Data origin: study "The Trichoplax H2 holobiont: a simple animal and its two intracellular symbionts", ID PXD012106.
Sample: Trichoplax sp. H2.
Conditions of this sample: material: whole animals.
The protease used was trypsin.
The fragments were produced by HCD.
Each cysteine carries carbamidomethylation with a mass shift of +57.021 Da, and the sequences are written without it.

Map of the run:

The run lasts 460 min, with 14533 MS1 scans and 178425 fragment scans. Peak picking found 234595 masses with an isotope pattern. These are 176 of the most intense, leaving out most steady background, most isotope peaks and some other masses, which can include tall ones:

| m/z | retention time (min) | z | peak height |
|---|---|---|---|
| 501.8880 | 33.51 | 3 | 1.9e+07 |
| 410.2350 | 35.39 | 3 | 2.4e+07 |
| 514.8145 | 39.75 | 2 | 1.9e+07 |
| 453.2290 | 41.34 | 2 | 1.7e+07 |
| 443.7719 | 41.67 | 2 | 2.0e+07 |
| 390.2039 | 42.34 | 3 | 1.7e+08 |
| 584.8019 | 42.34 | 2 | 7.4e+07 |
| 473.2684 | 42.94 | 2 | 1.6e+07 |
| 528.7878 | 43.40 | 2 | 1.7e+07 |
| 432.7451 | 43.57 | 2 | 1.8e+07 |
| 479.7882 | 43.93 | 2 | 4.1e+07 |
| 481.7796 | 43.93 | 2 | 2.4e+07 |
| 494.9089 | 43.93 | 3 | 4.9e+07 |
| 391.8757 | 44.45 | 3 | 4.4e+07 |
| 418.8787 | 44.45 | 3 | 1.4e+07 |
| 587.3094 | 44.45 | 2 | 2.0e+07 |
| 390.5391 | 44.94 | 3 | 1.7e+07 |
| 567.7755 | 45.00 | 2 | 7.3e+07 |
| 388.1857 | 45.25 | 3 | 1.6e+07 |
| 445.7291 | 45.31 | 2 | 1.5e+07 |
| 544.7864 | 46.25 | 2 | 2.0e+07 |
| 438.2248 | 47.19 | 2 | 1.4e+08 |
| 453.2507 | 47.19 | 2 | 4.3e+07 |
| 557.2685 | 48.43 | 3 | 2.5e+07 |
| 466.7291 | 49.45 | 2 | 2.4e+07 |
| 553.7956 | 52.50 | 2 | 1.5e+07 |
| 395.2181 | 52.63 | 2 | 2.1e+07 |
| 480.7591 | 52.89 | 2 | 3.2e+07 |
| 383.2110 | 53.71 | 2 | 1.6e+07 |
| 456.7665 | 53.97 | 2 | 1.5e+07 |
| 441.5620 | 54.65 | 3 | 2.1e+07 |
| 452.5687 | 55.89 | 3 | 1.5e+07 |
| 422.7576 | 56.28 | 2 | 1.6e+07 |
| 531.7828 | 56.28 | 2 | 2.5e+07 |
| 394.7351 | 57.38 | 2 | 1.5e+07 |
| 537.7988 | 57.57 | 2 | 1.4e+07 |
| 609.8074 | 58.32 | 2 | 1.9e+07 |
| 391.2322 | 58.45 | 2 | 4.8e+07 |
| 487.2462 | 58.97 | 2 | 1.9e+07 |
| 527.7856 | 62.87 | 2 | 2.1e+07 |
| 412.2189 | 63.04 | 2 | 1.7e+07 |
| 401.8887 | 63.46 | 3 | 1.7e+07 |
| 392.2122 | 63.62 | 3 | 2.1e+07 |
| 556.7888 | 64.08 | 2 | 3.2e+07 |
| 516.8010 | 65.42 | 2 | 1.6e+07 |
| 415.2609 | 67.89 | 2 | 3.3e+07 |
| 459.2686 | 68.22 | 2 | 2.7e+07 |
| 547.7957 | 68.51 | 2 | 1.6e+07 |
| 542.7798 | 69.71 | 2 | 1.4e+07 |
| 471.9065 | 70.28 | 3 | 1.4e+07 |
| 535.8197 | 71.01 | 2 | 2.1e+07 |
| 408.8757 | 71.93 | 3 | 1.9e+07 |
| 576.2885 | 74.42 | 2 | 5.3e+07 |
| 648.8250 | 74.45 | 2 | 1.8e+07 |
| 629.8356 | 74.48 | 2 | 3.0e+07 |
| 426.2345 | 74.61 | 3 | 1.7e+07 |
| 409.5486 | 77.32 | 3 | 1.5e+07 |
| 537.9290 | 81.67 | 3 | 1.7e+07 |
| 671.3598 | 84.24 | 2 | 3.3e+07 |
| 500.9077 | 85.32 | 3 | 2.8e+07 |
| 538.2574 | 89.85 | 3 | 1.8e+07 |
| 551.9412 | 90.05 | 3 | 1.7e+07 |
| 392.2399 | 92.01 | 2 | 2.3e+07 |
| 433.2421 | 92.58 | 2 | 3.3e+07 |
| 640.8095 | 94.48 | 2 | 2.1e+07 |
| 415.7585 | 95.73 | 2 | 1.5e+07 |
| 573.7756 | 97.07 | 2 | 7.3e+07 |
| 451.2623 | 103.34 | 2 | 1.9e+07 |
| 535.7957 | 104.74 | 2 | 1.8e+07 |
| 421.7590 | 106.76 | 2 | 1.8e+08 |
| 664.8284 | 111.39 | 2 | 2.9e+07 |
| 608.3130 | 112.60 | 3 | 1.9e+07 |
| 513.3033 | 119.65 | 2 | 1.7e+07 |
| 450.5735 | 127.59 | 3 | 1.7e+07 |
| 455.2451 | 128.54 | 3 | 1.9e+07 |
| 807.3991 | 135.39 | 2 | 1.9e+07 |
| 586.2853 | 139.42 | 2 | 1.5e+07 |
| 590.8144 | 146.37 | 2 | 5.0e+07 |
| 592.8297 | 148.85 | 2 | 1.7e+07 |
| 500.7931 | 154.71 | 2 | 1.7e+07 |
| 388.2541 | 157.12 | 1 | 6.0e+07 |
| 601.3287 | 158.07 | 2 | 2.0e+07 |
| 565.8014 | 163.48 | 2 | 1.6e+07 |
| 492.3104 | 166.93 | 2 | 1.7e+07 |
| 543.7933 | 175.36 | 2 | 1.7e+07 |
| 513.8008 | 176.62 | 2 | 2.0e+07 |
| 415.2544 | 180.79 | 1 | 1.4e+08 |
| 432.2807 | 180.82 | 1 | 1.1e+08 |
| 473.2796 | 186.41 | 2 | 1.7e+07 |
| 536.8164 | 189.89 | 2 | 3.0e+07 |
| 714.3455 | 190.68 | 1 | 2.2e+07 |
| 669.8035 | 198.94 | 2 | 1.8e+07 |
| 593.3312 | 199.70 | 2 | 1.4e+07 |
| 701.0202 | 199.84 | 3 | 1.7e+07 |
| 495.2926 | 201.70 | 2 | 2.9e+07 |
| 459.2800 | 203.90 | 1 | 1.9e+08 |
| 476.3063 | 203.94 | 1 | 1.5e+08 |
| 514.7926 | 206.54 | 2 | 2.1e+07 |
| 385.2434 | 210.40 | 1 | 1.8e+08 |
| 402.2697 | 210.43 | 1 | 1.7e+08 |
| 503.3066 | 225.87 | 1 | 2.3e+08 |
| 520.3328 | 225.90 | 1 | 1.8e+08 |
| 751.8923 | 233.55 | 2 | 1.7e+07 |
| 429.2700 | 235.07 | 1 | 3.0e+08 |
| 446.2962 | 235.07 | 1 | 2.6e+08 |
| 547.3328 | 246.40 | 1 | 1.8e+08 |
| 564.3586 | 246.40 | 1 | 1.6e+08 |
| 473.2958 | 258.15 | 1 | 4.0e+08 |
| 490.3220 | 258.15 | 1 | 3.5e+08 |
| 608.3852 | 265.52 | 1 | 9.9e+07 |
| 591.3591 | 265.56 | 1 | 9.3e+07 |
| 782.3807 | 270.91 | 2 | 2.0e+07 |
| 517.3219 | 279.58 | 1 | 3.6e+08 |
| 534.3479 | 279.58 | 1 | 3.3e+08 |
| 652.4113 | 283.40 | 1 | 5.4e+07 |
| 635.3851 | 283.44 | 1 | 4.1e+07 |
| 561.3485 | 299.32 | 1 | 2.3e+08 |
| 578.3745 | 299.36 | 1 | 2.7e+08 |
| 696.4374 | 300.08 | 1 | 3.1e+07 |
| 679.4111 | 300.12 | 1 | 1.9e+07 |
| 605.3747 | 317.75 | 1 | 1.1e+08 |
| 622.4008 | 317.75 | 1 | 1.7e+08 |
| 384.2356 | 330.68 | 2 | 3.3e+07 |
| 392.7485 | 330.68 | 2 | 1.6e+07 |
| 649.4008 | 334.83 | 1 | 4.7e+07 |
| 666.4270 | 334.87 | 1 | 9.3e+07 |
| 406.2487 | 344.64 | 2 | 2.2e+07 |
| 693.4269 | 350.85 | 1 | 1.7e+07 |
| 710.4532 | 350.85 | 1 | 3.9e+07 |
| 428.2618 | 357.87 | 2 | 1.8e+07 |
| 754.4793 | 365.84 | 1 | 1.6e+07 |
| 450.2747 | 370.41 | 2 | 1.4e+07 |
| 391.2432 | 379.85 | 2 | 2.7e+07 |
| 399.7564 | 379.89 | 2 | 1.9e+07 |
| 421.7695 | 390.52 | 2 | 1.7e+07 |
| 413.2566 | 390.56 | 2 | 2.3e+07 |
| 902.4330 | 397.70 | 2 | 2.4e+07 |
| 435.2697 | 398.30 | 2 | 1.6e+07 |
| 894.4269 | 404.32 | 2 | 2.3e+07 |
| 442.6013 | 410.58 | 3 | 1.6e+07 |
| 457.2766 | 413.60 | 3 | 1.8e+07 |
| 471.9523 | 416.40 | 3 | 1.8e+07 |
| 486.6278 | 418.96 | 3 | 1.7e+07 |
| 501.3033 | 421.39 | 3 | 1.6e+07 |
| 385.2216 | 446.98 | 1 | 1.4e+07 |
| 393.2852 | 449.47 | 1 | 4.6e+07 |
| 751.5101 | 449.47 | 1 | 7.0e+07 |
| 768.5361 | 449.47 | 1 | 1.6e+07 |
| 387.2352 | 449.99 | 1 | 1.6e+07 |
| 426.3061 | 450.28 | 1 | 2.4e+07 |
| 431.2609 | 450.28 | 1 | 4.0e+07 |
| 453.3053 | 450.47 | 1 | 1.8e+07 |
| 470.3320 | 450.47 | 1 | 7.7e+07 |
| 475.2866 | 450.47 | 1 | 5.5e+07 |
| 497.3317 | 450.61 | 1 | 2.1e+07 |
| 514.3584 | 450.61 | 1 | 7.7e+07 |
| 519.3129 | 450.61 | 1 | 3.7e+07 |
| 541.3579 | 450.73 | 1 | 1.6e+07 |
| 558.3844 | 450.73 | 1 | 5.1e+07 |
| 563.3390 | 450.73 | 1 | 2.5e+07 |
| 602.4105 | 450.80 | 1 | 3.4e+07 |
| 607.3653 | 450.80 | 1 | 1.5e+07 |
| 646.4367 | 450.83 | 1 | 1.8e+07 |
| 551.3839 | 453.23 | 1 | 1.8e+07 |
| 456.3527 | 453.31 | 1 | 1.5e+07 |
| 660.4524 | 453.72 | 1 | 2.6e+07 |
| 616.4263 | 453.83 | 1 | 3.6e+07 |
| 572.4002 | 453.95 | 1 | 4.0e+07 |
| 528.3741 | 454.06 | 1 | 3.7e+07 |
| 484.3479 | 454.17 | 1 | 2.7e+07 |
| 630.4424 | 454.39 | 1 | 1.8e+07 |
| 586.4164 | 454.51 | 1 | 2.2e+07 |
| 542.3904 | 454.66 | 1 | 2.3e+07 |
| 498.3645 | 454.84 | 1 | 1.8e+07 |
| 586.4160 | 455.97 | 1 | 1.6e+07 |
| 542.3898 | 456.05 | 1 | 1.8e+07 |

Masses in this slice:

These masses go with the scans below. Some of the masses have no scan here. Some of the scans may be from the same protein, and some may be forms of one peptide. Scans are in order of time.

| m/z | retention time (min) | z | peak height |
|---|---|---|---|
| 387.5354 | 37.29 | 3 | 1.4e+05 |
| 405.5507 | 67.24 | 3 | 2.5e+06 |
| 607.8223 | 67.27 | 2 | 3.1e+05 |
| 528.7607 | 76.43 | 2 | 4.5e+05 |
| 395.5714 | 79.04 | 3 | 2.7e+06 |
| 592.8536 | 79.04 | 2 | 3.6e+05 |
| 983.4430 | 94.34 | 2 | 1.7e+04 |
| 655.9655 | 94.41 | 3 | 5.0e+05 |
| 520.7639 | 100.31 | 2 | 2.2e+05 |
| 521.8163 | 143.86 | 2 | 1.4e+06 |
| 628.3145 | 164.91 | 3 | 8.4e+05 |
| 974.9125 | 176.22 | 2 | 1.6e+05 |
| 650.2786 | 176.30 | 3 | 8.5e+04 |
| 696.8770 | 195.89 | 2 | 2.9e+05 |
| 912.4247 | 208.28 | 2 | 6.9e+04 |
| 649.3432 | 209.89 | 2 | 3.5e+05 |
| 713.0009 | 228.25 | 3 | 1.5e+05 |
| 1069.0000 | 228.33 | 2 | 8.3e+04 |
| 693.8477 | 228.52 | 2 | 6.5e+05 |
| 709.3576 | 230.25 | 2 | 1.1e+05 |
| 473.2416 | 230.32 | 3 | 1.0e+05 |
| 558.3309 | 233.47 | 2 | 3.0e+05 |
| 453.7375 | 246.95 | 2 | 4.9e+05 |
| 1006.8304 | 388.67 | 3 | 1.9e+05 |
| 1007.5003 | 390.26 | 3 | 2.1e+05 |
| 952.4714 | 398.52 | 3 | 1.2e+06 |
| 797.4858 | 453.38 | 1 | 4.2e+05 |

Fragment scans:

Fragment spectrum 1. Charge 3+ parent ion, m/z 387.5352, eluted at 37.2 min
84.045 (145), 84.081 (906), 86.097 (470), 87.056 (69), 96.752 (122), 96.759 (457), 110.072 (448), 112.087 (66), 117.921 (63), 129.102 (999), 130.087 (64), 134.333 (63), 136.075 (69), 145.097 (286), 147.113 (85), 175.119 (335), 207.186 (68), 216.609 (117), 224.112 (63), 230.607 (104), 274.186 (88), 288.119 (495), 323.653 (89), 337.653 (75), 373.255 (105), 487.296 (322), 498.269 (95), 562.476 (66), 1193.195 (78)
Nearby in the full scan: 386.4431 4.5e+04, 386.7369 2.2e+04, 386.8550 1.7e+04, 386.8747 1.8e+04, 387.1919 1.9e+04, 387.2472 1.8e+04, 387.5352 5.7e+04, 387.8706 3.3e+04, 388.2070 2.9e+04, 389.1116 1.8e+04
Interpretation: no reliable match

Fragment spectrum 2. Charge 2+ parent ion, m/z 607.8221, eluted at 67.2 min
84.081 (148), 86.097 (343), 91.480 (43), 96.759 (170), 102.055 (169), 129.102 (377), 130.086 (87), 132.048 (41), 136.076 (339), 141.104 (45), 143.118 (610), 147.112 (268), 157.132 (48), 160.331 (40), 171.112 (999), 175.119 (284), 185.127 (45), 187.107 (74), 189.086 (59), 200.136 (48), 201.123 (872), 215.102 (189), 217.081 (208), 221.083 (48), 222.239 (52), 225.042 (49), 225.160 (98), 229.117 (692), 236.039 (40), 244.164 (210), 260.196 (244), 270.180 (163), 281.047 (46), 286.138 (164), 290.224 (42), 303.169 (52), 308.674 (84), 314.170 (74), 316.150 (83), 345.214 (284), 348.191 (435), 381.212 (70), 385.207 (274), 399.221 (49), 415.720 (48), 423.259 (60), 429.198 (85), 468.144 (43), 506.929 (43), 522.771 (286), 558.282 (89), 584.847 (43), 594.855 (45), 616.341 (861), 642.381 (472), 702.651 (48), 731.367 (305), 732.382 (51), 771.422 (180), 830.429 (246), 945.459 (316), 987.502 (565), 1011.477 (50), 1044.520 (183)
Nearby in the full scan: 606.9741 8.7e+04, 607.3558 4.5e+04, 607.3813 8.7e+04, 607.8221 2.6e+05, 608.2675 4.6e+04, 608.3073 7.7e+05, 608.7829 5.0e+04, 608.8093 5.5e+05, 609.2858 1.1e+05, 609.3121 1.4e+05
Interpretation: VAVDVDPESKR (almost certain)
Matched peaks: 171.112 = b2, 616.341 = y5, 143.118 = a2, 945.459 = y8, 731.367 = y6, 522.771 = y9^2, 175.119 = y1, 385.207 = b4, 830.429 = y7, 1044.520 = y9, 102.055 = imm(E), 286.138 = AVD internal, 270.180 = b3, 84.081 = imm(K-NH3), 558.282 = y10^2, 429.198 = VDVD internal, 308.674 = y5^2, 314.170 = VDV internal, 415.720 = y7^2
Probable second peptide in the scan: VESEEPTVTPK (2+, m/z 608.31): 147.112 = y1, 229.117 = b2, 244.164 = y2, 316.150 = b3, 345.214 = y3, 642.381 = y6, 771.422 = y7, 987.502 = y9

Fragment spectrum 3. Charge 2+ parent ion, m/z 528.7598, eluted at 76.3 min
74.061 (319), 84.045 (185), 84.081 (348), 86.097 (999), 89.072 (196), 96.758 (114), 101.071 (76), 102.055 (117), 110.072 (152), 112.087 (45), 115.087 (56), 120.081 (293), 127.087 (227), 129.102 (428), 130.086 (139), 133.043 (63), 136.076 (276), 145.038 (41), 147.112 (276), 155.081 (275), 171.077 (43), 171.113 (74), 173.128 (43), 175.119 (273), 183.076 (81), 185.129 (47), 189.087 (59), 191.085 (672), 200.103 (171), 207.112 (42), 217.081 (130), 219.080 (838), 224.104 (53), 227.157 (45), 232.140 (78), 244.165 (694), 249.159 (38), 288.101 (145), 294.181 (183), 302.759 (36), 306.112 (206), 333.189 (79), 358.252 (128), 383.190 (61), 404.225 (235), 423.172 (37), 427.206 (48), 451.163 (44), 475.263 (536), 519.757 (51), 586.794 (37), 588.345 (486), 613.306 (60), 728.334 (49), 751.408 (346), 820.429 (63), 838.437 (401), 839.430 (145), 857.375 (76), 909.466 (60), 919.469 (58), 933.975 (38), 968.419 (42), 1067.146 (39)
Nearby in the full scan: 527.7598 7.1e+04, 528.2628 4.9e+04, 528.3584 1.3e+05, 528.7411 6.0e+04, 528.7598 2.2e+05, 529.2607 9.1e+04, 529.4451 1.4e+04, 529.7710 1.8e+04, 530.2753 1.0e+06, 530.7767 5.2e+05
Interpretation: M[+15.9949]ASYLAATGR (almost certain)
Matched peaks: 86.097 = imm(L/I), 219.080 = b2, 191.085 = a2, 475.263 = y5, 588.345 = y6, 838.437 = y8, 751.408 = y7, 74.061 = imm(T), 136.076 = imm(Y), 155.081 = b2-CH4SO, 175.119 = y1, 404.225 = y4, 306.112 = b3, 288.101 = b3-H2O, 333.189 = y3, 232.140 = y2, 820.429 = y8-H2O, 519.757 = parent-H2O^2, 185.129 = LA internal, 112.087 = imm(R-NH3), 451.163 = b4-H2O

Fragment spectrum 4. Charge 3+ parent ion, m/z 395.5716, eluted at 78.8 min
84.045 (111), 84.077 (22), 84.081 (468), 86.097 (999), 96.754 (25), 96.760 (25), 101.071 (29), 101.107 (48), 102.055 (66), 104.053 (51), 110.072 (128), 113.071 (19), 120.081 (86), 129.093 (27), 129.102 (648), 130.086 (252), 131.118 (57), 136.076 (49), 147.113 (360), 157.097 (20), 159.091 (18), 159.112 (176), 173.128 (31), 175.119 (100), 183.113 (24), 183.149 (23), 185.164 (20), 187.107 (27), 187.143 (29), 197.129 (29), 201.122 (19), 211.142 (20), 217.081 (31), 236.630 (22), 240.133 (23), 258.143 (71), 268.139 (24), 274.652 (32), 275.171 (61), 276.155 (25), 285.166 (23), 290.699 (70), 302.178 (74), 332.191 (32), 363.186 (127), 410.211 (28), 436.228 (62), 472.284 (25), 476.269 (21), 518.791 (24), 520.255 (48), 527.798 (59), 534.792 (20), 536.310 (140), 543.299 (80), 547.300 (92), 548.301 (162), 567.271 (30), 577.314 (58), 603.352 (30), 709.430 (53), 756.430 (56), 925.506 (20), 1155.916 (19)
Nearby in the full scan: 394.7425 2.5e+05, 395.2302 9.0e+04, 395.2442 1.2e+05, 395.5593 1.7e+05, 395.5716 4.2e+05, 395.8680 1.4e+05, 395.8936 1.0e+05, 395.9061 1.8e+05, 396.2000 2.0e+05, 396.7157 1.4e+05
Interpretation: LQRPLTLSEK (almost certain)
Matched peaks: 86.097 = imm(L/I), 129.102 = y1-H2O, 84.081 = imm(K-NH3), 147.113 = y1, 130.086 = y1-NH3, 536.310 = y9^2, 363.186 = y3, 84.045 = imm(E-H2O), 258.143 = y2-H2O, 102.055 = imm(E), 527.798 = y9-NH3^2, 577.314 = y5, 709.430 = b6, 101.107 = imm(K), 101.071 = imm(Q), 276.155 = y2, 472.284 = y8^2, 476.269 = y4

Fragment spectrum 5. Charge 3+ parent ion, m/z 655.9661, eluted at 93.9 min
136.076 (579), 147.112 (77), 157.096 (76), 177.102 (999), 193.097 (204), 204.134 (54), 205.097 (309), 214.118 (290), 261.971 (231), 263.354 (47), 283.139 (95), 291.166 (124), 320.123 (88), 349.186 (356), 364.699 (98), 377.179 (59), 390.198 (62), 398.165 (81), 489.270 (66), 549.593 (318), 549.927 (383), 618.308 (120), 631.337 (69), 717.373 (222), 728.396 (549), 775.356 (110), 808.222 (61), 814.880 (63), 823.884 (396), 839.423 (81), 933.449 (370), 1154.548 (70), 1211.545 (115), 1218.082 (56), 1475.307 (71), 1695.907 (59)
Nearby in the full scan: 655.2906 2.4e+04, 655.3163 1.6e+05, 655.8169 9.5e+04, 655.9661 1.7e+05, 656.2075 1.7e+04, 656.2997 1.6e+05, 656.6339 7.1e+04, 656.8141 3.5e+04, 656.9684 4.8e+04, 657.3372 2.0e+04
Interpretation: GFDPGQDTYQEPPKDSGK (highly likely)
Matched peaks: 177.102 = a2, 136.076 = imm(Y), 728.396 = y7, 823.884 = y15^2, 549.927 = y15^3 isotope, 549.593 = y15^3, 205.097 = b2, 291.166 = y3, 775.356 = y14^2, 364.699 = y7^2, 283.139 = PGQ internal, 320.123 = b3, 398.165 = DPGQ internal, 839.423 = y8-H2O, 147.112 = y1, 631.337 = y6, 814.880 = y15-H2O^2, 204.134 = y2
Probable second peptide in the scan: VGGYSEVEVNEK (2+, m/z 655.32): 157.096 = b2, 214.118 = b3, 377.179 = b4, 390.198 = y3, 618.308 = y5, 717.373 = y6, 933.449 = y8

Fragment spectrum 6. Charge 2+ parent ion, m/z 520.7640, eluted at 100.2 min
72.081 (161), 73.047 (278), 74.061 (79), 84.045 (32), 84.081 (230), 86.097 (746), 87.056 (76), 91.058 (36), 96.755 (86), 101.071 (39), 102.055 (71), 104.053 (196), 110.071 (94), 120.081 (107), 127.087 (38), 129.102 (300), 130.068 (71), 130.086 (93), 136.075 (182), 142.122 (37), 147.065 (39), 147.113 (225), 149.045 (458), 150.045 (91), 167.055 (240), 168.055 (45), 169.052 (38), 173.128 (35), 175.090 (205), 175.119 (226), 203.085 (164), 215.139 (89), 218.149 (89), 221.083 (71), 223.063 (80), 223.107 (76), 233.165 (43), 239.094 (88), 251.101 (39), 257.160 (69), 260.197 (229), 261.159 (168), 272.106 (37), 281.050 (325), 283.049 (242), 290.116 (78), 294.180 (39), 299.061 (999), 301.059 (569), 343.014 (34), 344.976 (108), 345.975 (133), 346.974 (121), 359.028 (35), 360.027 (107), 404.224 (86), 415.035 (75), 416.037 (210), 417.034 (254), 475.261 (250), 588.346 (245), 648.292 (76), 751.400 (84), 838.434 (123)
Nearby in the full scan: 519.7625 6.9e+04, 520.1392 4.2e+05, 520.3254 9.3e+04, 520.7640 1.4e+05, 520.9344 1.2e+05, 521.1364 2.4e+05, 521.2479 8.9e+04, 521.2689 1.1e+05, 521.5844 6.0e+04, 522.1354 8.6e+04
Compared with scan 3, this peptide measures about 15.99 Da lighter. The peaks in common include scan 3's y1, y4, y5, y6, y7 and y8. Moved by the same mass: that scan's b2 to 203.085, b3 to 290.116.
Interpretation: MASYLAATGR (almost certain)
Matched peaks: 86.097 = imm(L/I), 475.261 = y5, 588.346 = y6, 175.119 = y1, 175.090 = a2, 104.053 = imm(M), 136.075 = imm(Y), 203.085 = b2, 838.434 = y8, 404.224 = y4, 751.400 = y7, 74.061 = imm(T), 290.116 = b3, 272.106 = b3-H2O

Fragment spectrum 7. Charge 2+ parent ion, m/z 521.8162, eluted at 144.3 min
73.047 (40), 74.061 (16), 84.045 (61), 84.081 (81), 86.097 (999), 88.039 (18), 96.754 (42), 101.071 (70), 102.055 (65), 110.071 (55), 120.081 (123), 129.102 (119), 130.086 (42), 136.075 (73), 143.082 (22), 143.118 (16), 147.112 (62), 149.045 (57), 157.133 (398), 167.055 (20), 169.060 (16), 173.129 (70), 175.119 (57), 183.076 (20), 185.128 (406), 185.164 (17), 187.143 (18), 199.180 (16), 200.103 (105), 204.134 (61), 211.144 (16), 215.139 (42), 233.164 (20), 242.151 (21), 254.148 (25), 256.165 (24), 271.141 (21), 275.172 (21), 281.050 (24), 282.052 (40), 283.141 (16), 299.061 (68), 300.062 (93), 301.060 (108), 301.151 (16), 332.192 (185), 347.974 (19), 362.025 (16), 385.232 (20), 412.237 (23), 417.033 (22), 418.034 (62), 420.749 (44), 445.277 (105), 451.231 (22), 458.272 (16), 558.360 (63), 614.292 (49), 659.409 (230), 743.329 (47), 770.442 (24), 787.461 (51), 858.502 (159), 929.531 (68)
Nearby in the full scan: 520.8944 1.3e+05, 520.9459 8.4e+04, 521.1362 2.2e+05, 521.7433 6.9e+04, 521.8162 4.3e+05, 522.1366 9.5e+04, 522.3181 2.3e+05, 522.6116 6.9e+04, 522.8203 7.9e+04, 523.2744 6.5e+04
Interpretation: LAAQTLLGAGK (almost certain)
Matched peaks: 86.097 = imm(L/I), 185.128 = b2, 157.133 = a2, 659.409 = y7, 332.192 = y4, 858.502 = y9, 129.102 = y1-H2O, 200.103 = AQ internal, 445.277 = y5, 84.081 = imm(K-NH3), 101.071 = imm(Q), 929.531 = y10, 558.360 = y6, 147.112 = y1, 204.134 = y2, 84.045 = imm(Q-NH3), 787.461 = y8, 420.749 = y9-H2O^2, 215.139 = TL internal, 130.086 = y1-NH3, 770.442 = y8-NH3, 256.165 = b3, 143.082 = AA internal, 275.172 = y3, 242.151 = LGA internal, 271.141 = AAQ internal, 385.232 = y8-H2O^2, 187.143 = TL-CO internal, 74.061 = imm(T), 283.141 = AQT-H2O internal, 301.151 = AQT internal

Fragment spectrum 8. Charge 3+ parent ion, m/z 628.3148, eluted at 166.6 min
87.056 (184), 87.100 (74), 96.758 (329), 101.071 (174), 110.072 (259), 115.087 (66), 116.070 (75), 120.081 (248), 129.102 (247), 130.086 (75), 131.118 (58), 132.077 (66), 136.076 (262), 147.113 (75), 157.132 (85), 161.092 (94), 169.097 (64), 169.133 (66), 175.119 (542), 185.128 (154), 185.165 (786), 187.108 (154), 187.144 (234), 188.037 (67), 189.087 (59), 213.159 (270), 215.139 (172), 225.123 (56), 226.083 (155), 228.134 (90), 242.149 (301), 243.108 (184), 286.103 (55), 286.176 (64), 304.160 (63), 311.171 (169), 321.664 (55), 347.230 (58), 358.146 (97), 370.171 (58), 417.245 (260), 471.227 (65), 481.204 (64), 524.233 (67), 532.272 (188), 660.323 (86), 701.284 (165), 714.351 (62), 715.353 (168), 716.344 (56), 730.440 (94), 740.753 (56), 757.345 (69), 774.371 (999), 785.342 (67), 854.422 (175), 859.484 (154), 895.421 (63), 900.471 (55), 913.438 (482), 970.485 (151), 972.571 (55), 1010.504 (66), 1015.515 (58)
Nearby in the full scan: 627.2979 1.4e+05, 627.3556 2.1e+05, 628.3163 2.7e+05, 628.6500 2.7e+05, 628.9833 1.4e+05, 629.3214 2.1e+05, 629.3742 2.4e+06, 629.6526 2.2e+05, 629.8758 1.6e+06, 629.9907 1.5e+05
Interpretation: IVYGHLDDPVNQDIER (almost certain)
Matched peaks: 774.371 = y6, 185.165 = a2, 175.119 = y1, 913.438 = b8, 213.159 = b2, 136.076 = imm(Y), 417.245 = y3, 110.072 = imm(H), 532.272 = y4, 87.056 = imm(N), 243.108 = NQ internal, 101.071 = imm(Q), 311.171 = PVN internal, 970.485 = y8, 660.323 = y5, 757.345 = y6-NH3, 481.204 = HLDD internal, 304.160 = y2, 895.421 = b8-H2O, 321.664 = y5-H2O^2

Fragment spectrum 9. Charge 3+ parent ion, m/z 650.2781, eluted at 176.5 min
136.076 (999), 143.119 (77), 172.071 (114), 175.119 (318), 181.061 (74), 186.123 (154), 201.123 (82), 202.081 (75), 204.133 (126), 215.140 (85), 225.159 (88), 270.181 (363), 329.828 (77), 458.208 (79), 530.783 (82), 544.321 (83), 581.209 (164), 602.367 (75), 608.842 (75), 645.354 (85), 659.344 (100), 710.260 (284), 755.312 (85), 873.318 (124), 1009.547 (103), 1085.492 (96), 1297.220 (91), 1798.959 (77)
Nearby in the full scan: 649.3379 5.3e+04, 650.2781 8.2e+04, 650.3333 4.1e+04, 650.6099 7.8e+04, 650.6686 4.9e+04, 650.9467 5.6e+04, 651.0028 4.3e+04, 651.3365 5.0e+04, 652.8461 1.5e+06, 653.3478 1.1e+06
Interpretation: VGLIGSCTNSSYEDMCR (highly likely)
Matched peaks: 136.076 = imm(Y), 270.181 = b3, 175.119 = y1, 710.260 = y5, 581.209 = y4, 873.318 = y6, 202.081 = NS internal

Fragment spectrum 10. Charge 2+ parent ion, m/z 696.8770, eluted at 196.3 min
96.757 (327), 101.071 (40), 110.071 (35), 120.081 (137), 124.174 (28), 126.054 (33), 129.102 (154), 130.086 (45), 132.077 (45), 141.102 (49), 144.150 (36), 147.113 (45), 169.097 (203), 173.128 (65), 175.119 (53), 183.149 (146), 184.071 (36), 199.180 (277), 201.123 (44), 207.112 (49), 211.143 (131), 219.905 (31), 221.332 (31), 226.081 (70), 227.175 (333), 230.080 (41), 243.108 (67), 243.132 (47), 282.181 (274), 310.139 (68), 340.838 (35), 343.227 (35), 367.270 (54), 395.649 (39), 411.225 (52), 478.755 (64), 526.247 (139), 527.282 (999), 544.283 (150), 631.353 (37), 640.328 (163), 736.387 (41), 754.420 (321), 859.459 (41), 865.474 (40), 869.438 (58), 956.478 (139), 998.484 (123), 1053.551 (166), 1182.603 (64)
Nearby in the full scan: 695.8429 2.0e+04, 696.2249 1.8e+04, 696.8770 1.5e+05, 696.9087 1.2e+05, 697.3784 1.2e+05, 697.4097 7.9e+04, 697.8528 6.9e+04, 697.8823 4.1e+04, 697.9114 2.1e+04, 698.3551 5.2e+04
Interpretation: IPAIEDPLPNGTR (almost certain)
Matched peaks: 754.420 = y7, 282.181 = b3, 640.328 = y12^2, 544.283 = y5, 183.149 = a2, 526.247 = PAIED internal, 211.143 = b2, 998.484 = y9, 1182.603 = y11, 869.438 = y8, 175.119 = y1, 411.225 = PAIE internal, 736.387 = b7

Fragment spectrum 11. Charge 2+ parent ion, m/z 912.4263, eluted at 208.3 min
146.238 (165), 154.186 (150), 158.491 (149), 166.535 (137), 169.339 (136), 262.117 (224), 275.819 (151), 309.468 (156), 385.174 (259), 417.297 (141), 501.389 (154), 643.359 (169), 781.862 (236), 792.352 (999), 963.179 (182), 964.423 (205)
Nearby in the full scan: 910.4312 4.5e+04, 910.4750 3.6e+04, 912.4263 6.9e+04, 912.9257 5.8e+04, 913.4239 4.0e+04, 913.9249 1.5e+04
Interpretation: FNPATDTLTAPN[+0.9840]GDNFK (about even); FNPATDTLTAPNGDN[+0.9840]FK (less likely)
Same sequence; the site is what is uncertain.
Matched peaks, taking the likeliest candidate: 792.352 = y7, 385.174 = PATD internal, 781.862 = y15^2, 262.117 = b2, 964.423 = y9

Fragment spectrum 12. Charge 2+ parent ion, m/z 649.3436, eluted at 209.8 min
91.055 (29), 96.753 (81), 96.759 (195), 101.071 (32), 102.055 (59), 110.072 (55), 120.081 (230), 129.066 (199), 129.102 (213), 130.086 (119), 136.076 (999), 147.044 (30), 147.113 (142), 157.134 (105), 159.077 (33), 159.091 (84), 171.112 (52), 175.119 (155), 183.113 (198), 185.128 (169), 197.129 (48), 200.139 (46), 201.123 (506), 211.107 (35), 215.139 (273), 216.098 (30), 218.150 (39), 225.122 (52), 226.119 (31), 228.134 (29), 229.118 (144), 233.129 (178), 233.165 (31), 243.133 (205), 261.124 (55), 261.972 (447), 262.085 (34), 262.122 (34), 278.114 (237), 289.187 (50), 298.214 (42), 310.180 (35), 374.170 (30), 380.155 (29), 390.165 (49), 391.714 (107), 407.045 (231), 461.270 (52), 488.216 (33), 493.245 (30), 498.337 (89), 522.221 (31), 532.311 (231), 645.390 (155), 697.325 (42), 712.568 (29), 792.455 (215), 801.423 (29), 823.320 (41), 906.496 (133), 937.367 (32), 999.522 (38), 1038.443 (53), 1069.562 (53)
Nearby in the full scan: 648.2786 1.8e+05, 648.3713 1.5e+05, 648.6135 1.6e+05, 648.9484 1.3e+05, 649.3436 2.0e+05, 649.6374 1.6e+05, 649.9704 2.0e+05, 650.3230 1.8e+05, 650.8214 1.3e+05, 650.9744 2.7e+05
Interpretation: EVYNFLATAAAK (almost certain)
Matched peaks: 136.076 = imm(Y), 201.123 = a2, 278.114 = YN internal, 532.311 = y6, 120.081 = imm(F), 792.455 = y8, 129.102 = y1-H2O, 185.128 = LA internal, 645.390 = y7, 229.118 = b2, 147.113 = y1, 906.496 = y9, 130.086 = y1-NH3, 157.134 = LA-CO internal, 102.055 = a1, 1069.562 = y10, 461.270 = y5, 289.187 = y3, 200.139 = y2-H2O, 218.150 = y2, 211.107 = b2-H2O, 488.216 = b4-H2O, 374.170 = b3-H2O

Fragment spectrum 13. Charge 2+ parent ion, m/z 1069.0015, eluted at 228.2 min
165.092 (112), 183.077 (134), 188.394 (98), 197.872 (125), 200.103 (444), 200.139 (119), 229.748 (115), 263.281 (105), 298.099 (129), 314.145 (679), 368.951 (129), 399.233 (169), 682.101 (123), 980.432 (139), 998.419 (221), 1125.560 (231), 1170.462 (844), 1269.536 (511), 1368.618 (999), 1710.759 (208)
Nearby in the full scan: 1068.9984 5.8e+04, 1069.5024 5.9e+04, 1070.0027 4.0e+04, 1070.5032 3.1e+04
Interpretation: AQNIGWVVVGDENYGEGSSR (highly likely)
Matched peaks: 1368.618 = y13, 1170.462 = y11, 314.145 = b3, 1269.536 = y12, 200.103 = b2, 998.419 = y9, 1710.759 = y16, 183.077 = b2-NH3

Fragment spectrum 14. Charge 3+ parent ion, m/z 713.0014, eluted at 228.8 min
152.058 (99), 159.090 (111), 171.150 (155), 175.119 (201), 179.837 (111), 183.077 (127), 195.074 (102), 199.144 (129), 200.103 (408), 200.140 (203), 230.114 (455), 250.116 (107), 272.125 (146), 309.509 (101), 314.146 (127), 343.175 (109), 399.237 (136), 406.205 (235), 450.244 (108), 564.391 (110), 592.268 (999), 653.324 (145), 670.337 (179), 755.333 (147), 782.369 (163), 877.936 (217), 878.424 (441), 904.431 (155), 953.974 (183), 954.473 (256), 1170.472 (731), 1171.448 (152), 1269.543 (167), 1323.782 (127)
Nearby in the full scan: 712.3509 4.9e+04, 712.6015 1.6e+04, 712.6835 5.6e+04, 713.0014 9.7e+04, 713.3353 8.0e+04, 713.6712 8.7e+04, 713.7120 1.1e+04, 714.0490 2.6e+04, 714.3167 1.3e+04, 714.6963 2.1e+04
Same neutral mass as scan 13, in a different charge state. The peaks in common include scan 13's b2, b3, y11 and y12.
Interpretation: AQNIGWVVVGDENYGEGSSR (highly likely)
Matched peaks: 592.268 = y6, 1170.472 = y11, 200.103 = b2, 406.205 = y4, 175.119 = y1, 670.337 = b6, 1269.543 = y12, 171.150 = VV-CO internal, 755.333 = y7, 272.125 = VGD internal, 199.144 = VV internal, 314.146 = b3, 183.077 = b2-NH3, 159.090 = imm(W), 343.175 = GWV internal

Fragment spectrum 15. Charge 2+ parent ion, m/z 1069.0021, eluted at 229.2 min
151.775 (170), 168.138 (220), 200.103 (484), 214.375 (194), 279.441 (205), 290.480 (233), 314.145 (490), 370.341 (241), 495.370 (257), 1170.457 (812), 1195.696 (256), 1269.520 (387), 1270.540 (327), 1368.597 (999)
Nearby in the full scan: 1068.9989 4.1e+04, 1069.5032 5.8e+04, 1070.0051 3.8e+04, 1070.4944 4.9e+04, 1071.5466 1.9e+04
Same precursor as scan 13. The peaks in common include that scan's b2, b3, y11, y12 and y13.
Interpretation: AQNIGWVVVGDENYGEGSSR (highly likely)
Matched peaks: 1368.597 = y13, 1170.457 = y11, 314.145 = b3, 200.103 = b2, 1269.520 = y12

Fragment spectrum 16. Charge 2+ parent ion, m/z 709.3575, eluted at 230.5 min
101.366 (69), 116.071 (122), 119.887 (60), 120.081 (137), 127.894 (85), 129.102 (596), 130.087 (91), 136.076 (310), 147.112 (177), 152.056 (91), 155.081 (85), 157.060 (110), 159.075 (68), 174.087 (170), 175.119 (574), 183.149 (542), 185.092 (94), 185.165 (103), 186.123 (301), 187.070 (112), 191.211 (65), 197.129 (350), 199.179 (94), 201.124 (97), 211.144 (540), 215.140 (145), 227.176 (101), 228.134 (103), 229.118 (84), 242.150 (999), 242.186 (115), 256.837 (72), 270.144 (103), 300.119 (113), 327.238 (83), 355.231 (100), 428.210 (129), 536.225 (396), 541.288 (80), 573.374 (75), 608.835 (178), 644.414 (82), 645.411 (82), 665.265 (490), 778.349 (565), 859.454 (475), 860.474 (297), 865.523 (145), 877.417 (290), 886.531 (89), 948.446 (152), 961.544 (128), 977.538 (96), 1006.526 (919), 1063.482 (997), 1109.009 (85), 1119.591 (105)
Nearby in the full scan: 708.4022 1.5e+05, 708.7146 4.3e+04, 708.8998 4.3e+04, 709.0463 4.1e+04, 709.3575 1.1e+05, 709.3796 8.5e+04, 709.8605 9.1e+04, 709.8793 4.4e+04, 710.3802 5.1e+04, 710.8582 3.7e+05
Interpretation: GALIDAVLESCNR (almost certain)
Matched peaks: 242.150 = b3, 1063.482 = y9, 175.119 = y1, 778.349 = y6, 665.265 = y5, 536.225 = y4, 877.417 = y7, 948.446 = y8, 355.231 = b4, 327.238 = a4

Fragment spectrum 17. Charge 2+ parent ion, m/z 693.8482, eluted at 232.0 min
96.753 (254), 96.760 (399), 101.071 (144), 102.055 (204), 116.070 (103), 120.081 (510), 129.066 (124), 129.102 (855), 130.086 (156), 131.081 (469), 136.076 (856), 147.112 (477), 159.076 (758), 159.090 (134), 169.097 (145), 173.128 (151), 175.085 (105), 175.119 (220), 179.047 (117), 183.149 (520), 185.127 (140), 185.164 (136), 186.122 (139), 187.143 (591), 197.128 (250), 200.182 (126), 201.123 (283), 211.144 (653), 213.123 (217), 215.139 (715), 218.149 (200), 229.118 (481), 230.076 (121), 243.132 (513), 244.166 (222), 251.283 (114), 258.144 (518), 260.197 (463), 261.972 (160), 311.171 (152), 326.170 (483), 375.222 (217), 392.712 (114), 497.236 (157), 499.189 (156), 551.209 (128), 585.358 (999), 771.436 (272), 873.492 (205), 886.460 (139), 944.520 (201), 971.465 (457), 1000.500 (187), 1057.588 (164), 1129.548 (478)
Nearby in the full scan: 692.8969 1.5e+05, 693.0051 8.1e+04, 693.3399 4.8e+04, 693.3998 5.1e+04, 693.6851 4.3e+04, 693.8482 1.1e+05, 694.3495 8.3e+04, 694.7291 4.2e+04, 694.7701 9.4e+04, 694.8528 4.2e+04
Interpretation: SAVENDWPLDIK (almost certain)
Matched peaks: 585.358 = y5, 129.102 = y1-H2O, 159.076 = b2, 258.144 = b3, 326.170 = PLD internal, 1129.548 = y9, 147.112 = y1, 131.081 = a2, 260.197 = y2, 771.436 = y6, 375.222 = y3, 102.055 = imm(E), 1000.500 = y8, 130.086 = y1-NH3, 886.460 = y7, 159.090 = imm(W)

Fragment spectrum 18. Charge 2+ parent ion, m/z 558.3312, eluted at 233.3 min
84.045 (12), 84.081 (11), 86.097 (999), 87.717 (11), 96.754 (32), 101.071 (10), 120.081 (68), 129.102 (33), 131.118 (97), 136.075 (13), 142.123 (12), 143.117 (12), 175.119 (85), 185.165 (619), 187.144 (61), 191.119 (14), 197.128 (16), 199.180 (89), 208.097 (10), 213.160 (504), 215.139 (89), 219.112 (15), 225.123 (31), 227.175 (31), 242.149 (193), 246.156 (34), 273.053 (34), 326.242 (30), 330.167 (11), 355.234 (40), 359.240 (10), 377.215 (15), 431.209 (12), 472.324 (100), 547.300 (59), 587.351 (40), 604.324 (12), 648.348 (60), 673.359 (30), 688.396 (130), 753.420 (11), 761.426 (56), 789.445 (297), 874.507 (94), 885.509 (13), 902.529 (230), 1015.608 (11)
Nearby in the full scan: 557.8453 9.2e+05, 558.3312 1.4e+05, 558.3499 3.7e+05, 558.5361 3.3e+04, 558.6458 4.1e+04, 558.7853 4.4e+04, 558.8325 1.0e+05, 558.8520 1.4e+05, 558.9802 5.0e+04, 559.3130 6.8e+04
Interpretation: LQLLTPFQR (almost certain)
Matched peaks: 86.097 = imm(L/I), 242.149 = b2, 874.507 = y7, 175.119 = y1, 120.081 = imm(F), 648.348 = y5, 547.300 = y4, 761.426 = y6, 355.234 = b3, 225.123 = b2-NH3, 84.045 = imm(Q-NH3), 101.071 = imm(Q)
Probable second peptide in the scan: VLITTDLLAR (2+, m/z 557.85): 213.160 = b2, 246.156 = y2, 326.242 = b3, 359.240 = y3, 472.324 = y4, 587.351 = y5, 688.396 = y6, 789.445 = y7, 902.529 = y8, 1015.608 = y9

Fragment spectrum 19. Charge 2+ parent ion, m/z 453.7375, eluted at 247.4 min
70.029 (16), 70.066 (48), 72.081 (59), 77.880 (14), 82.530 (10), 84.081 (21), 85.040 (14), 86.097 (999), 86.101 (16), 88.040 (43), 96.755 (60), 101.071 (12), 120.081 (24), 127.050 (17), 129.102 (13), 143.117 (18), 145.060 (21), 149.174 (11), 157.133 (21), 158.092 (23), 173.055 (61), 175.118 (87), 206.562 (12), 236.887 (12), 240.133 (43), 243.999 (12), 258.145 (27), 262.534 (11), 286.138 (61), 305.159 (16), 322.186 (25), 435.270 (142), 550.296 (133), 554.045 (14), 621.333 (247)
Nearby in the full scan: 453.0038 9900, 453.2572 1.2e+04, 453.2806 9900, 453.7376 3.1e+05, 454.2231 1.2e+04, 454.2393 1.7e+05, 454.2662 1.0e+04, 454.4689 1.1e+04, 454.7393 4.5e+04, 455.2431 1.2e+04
Interpretation: DGLADIFR (almost certain)
Matched peaks: 86.097 = imm(L/I), 621.333 = y5, 435.270 = y3, 550.296 = y4, 175.118 = y1, 173.055 = b2, 286.138 = b3, 88.040 = a1, 258.145 = a3, 322.186 = y2, 120.081 = imm(F), 158.092 = y1-NH3, 145.060 = a2, 305.159 = y2-NH3

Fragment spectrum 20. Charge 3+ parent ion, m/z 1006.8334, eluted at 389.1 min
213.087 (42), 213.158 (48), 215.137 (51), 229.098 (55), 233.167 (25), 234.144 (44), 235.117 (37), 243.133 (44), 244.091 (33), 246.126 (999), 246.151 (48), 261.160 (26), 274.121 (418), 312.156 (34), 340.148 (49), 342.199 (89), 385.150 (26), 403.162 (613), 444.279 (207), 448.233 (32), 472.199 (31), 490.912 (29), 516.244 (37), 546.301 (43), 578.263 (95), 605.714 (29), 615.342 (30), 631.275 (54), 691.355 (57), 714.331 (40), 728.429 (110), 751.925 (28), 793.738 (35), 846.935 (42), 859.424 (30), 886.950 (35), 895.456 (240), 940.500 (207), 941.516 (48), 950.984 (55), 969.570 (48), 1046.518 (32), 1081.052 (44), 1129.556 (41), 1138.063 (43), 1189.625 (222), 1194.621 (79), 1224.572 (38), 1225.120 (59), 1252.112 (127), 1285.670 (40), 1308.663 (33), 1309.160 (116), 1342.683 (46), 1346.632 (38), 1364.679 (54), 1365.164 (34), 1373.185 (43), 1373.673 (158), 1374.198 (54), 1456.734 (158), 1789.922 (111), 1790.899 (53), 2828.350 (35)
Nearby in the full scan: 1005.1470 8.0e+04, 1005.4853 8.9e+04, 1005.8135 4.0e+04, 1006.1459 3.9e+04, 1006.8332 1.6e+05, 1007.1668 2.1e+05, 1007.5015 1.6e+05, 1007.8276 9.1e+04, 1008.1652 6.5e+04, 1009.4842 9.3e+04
Interpretation: CIEIDLNELEPHVNGPFTPDLGNPISK (almost certain)
Matched peaks: 246.126 = a2, 403.162 = b3, 274.121 = b2, 895.456 = y17^2, 444.279 = y4, 940.500 = y9, 1456.734 = y14, 1252.112 = y23^2, 1789.922 = y17, 728.429 = y7, 342.199 = IDL internal, 950.984 = y18-H2O^2, 1364.679 = y25-NH3^2, 631.275 = b5, 215.137 = IE-CO internal, 1342.683 = y13, 243.133 = IE internal, 234.144 = y2, 1081.052 = y20^2, 1138.063 = y21^2, 1373.185 = y25^2, 213.087 = PD internal, 846.935 = y16^2, 1129.556 = y21-NH3^2, 1285.670 = y12, 516.244 = b4, 235.117 = PH internal, 886.950 = y17-NH3^2, 1308.663 = y24^2, 244.091 = NE internal, 472.199 = DLNE internal, 615.342 = y6, 385.150 = b3-H2O

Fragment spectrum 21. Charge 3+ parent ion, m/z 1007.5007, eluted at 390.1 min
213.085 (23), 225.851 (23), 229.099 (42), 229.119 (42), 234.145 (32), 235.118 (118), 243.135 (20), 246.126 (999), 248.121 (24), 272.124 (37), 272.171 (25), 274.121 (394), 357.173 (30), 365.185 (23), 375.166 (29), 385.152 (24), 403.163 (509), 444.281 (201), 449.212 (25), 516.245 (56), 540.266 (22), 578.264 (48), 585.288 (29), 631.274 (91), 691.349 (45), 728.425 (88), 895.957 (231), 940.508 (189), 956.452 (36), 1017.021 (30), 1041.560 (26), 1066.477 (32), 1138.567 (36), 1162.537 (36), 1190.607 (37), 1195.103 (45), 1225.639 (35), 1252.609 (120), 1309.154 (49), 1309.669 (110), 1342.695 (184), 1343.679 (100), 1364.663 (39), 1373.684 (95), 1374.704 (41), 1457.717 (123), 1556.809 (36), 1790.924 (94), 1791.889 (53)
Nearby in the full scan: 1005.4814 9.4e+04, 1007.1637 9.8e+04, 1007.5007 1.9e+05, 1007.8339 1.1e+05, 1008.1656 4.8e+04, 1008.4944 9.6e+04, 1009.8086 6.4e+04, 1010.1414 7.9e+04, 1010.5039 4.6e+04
Interpretation: CIEIDLNELEPHVN[+0.9840]GPFTPDLGNPISK picked at isotope +1 (highly likely)
Matched peaks: 246.126 = a2, 403.163 = b3, 274.121 = b2, 895.957 = y17^2, 444.281 = y4, 940.508 = y9, 1342.695 = y13, 1457.717 = y14, 1252.609 = y23^2, 235.118 = PH internal, 1373.684 = y25^2, 1790.924 = y17, 631.274 = b5, 728.425 = y7, 516.245 = b4, 1309.154 = y24^2, 1195.103 = y22^2, 229.119 = ID internal, 1364.663 = y25-H2O^2, 272.124 = VN[+0.9840]G internal, 1556.809 = y15, 1138.567 = y21^2, 234.145 = y2, 357.173 = LNE internal, 1017.021 = y19^2, 375.166 = a3, 1041.560 = y10, 449.212 = PHVN[+0.9840] internal, 385.152 = b3-H2O, 213.085 = PD internal, 243.135 = IE internal

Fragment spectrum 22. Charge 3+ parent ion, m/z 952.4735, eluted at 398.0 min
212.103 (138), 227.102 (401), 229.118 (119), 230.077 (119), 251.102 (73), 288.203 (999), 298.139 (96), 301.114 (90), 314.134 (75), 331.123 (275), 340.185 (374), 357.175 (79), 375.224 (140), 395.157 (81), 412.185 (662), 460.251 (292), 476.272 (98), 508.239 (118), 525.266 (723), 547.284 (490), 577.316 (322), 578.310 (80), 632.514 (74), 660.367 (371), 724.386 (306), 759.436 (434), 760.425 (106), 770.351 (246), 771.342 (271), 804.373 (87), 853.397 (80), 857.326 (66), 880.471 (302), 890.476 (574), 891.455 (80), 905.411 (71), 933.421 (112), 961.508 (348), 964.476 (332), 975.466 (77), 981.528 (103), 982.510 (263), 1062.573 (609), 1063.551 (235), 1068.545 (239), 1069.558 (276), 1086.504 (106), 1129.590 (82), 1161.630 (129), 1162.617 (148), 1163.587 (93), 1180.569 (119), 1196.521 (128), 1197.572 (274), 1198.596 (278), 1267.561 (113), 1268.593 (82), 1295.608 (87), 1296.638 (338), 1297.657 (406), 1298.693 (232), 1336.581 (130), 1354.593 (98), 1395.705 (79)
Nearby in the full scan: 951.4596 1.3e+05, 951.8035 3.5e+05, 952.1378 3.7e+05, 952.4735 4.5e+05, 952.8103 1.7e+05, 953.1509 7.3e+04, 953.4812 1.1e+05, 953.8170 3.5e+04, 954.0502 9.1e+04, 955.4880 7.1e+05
Interpretation: NDANPETHAFVASPELVTAMVISGDLR picked at isotope +1 (almost certain)
Matched peaks: 288.203 = y2, 412.185 = ANPE internal, 890.476 = y8, 547.284 = y5, 759.436 = y7, 340.185 = PEL internal, 660.367 = y6, 961.508 = y9, 460.251 = y4, 1336.581 = b13-H2O, 1161.630 = y11, 230.077 = b2, 1267.561 = b12, 1354.593 = b13, 1163.587 = y22-NH3^2, 301.114 = b3, 314.134 = SPE internal

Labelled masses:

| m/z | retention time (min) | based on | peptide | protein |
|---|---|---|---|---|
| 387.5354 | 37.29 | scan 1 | no label | - |
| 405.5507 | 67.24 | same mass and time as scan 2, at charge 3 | VAVDVDPESKR | Aconitate hydratase, mitochondrial (B3RMW1) |
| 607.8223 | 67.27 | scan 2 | VAVDVDPESKR | Aconitate hydratase, mitochondrial (B3RMW1) |
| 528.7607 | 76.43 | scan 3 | M[+15.9949]ASYLAATGR | Aconitate hydratase, mitochondrial (B3RMW1) |
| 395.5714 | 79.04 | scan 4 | LQRPLTLSEK | Aconitate hydratase, mitochondrial (B3RMW1) |
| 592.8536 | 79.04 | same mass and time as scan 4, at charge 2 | LQRPLTLSEK | Aconitate hydratase, mitochondrial (B3RMW1) |
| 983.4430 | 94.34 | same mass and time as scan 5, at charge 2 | GFDPGQDTYQEPPKDSGK | Aconitate hydratase, mitochondrial (B3RMW1) |
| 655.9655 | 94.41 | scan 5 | GFDPGQDTYQEPPKDSGK | Aconitate hydratase, mitochondrial (B3RMW1) |
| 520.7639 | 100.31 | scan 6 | MASYLAATGR | Aconitate hydratase, mitochondrial (B3RMW1) |
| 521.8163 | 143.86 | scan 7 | LAAQTLLGAGK | Pyrroline-5-carboxylate reductase (B3S202) |
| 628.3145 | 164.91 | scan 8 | IVYGHLDDPVNQDIER | Aconitate hydratase, mitochondrial (B3RMW1) |
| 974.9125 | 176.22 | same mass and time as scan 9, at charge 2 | VGLIGSCTNSSYEDMCR | Aconitate hydratase, mitochondrial (B3RMW1) |
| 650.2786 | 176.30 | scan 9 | VGLIGSCTNSSYEDMCR | Aconitate hydratase, mitochondrial (B3RMW1) |
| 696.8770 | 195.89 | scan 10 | IPAIEDPLPNGTR | Pyrroline-5-carboxylate reductase (B3S202) |
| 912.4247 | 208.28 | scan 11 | FNPATDTLTAPN[+0.9840]GDNFK (only a guess) | Aconitate hydratase, mitochondrial (B3RMW1), if the peptide is right |
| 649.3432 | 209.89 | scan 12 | EVYNFLATAAAK | Aconitate hydratase, mitochondrial (B3RMW1) |
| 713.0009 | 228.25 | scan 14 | AQNIGWVVVGDENYGEGSSR | Aconitate hydratase, mitochondrial (B3RMW1) |
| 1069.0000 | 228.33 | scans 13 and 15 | AQNIGWVVVGDENYGEGSSR | Aconitate hydratase, mitochondrial (B3RMW1) |
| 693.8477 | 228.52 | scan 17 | SAVENDWPLDIK | Aconitate hydratase, mitochondrial (B3RMW1) |
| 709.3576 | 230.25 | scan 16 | GALIDAVLESCNR | Pyrroline-5-carboxylate reductase (B3S202) |
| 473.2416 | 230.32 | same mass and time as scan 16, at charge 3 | GALIDAVLESCNR | Pyrroline-5-carboxylate reductase (B3S202) |
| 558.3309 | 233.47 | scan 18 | LQLLTPFQR | Aconitate hydratase, mitochondrial (B3RMW1) |
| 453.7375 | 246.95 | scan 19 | DGLADIFR | Aconitate hydratase, mitochondrial (B3RMW1) |
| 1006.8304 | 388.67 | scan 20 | CIEIDLNELEPHVNGPFTPDLGNPISK | Aconitate hydratase, mitochondrial (B3RMW1) |
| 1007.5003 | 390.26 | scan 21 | CIEIDLNELEPHVN[+0.9840]GPFTPDLGNPISK picked at isotope +1 | Aconitate hydratase, mitochondrial (B3RMW1) |
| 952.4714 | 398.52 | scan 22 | NDANPETHAFVASPELVTAMVISGDLR picked at isotope +1 | Aconitate hydratase, mitochondrial (B3RMW1) |
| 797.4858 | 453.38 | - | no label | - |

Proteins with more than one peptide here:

- Scans 2, 3, 4, 5, 6, 8, 9, 12, 13, 14, 15, 17, 18, 19, 20, 21 and 22: 13 peptides of Aconitate hydratase, mitochondrial (TRIADDRAFT_35443, B3RMW1, Trichoplax adhaerens). These scans cover residues 26-51, 116-127, 270-279, 304-330, 334-362, 397-404, 447-473, 503-540 and 619-638 of its 746 residues. Scan 11 may belong here too.
- Scans 7, 10 and 16: 3 peptides of Pyrroline-5-carboxylate reductase (TRIADDRAFT_27568, B3S202, Trichoplax adhaerens). These scans cover residues 101-113, 202-212 and 249-261 of its 267 residues.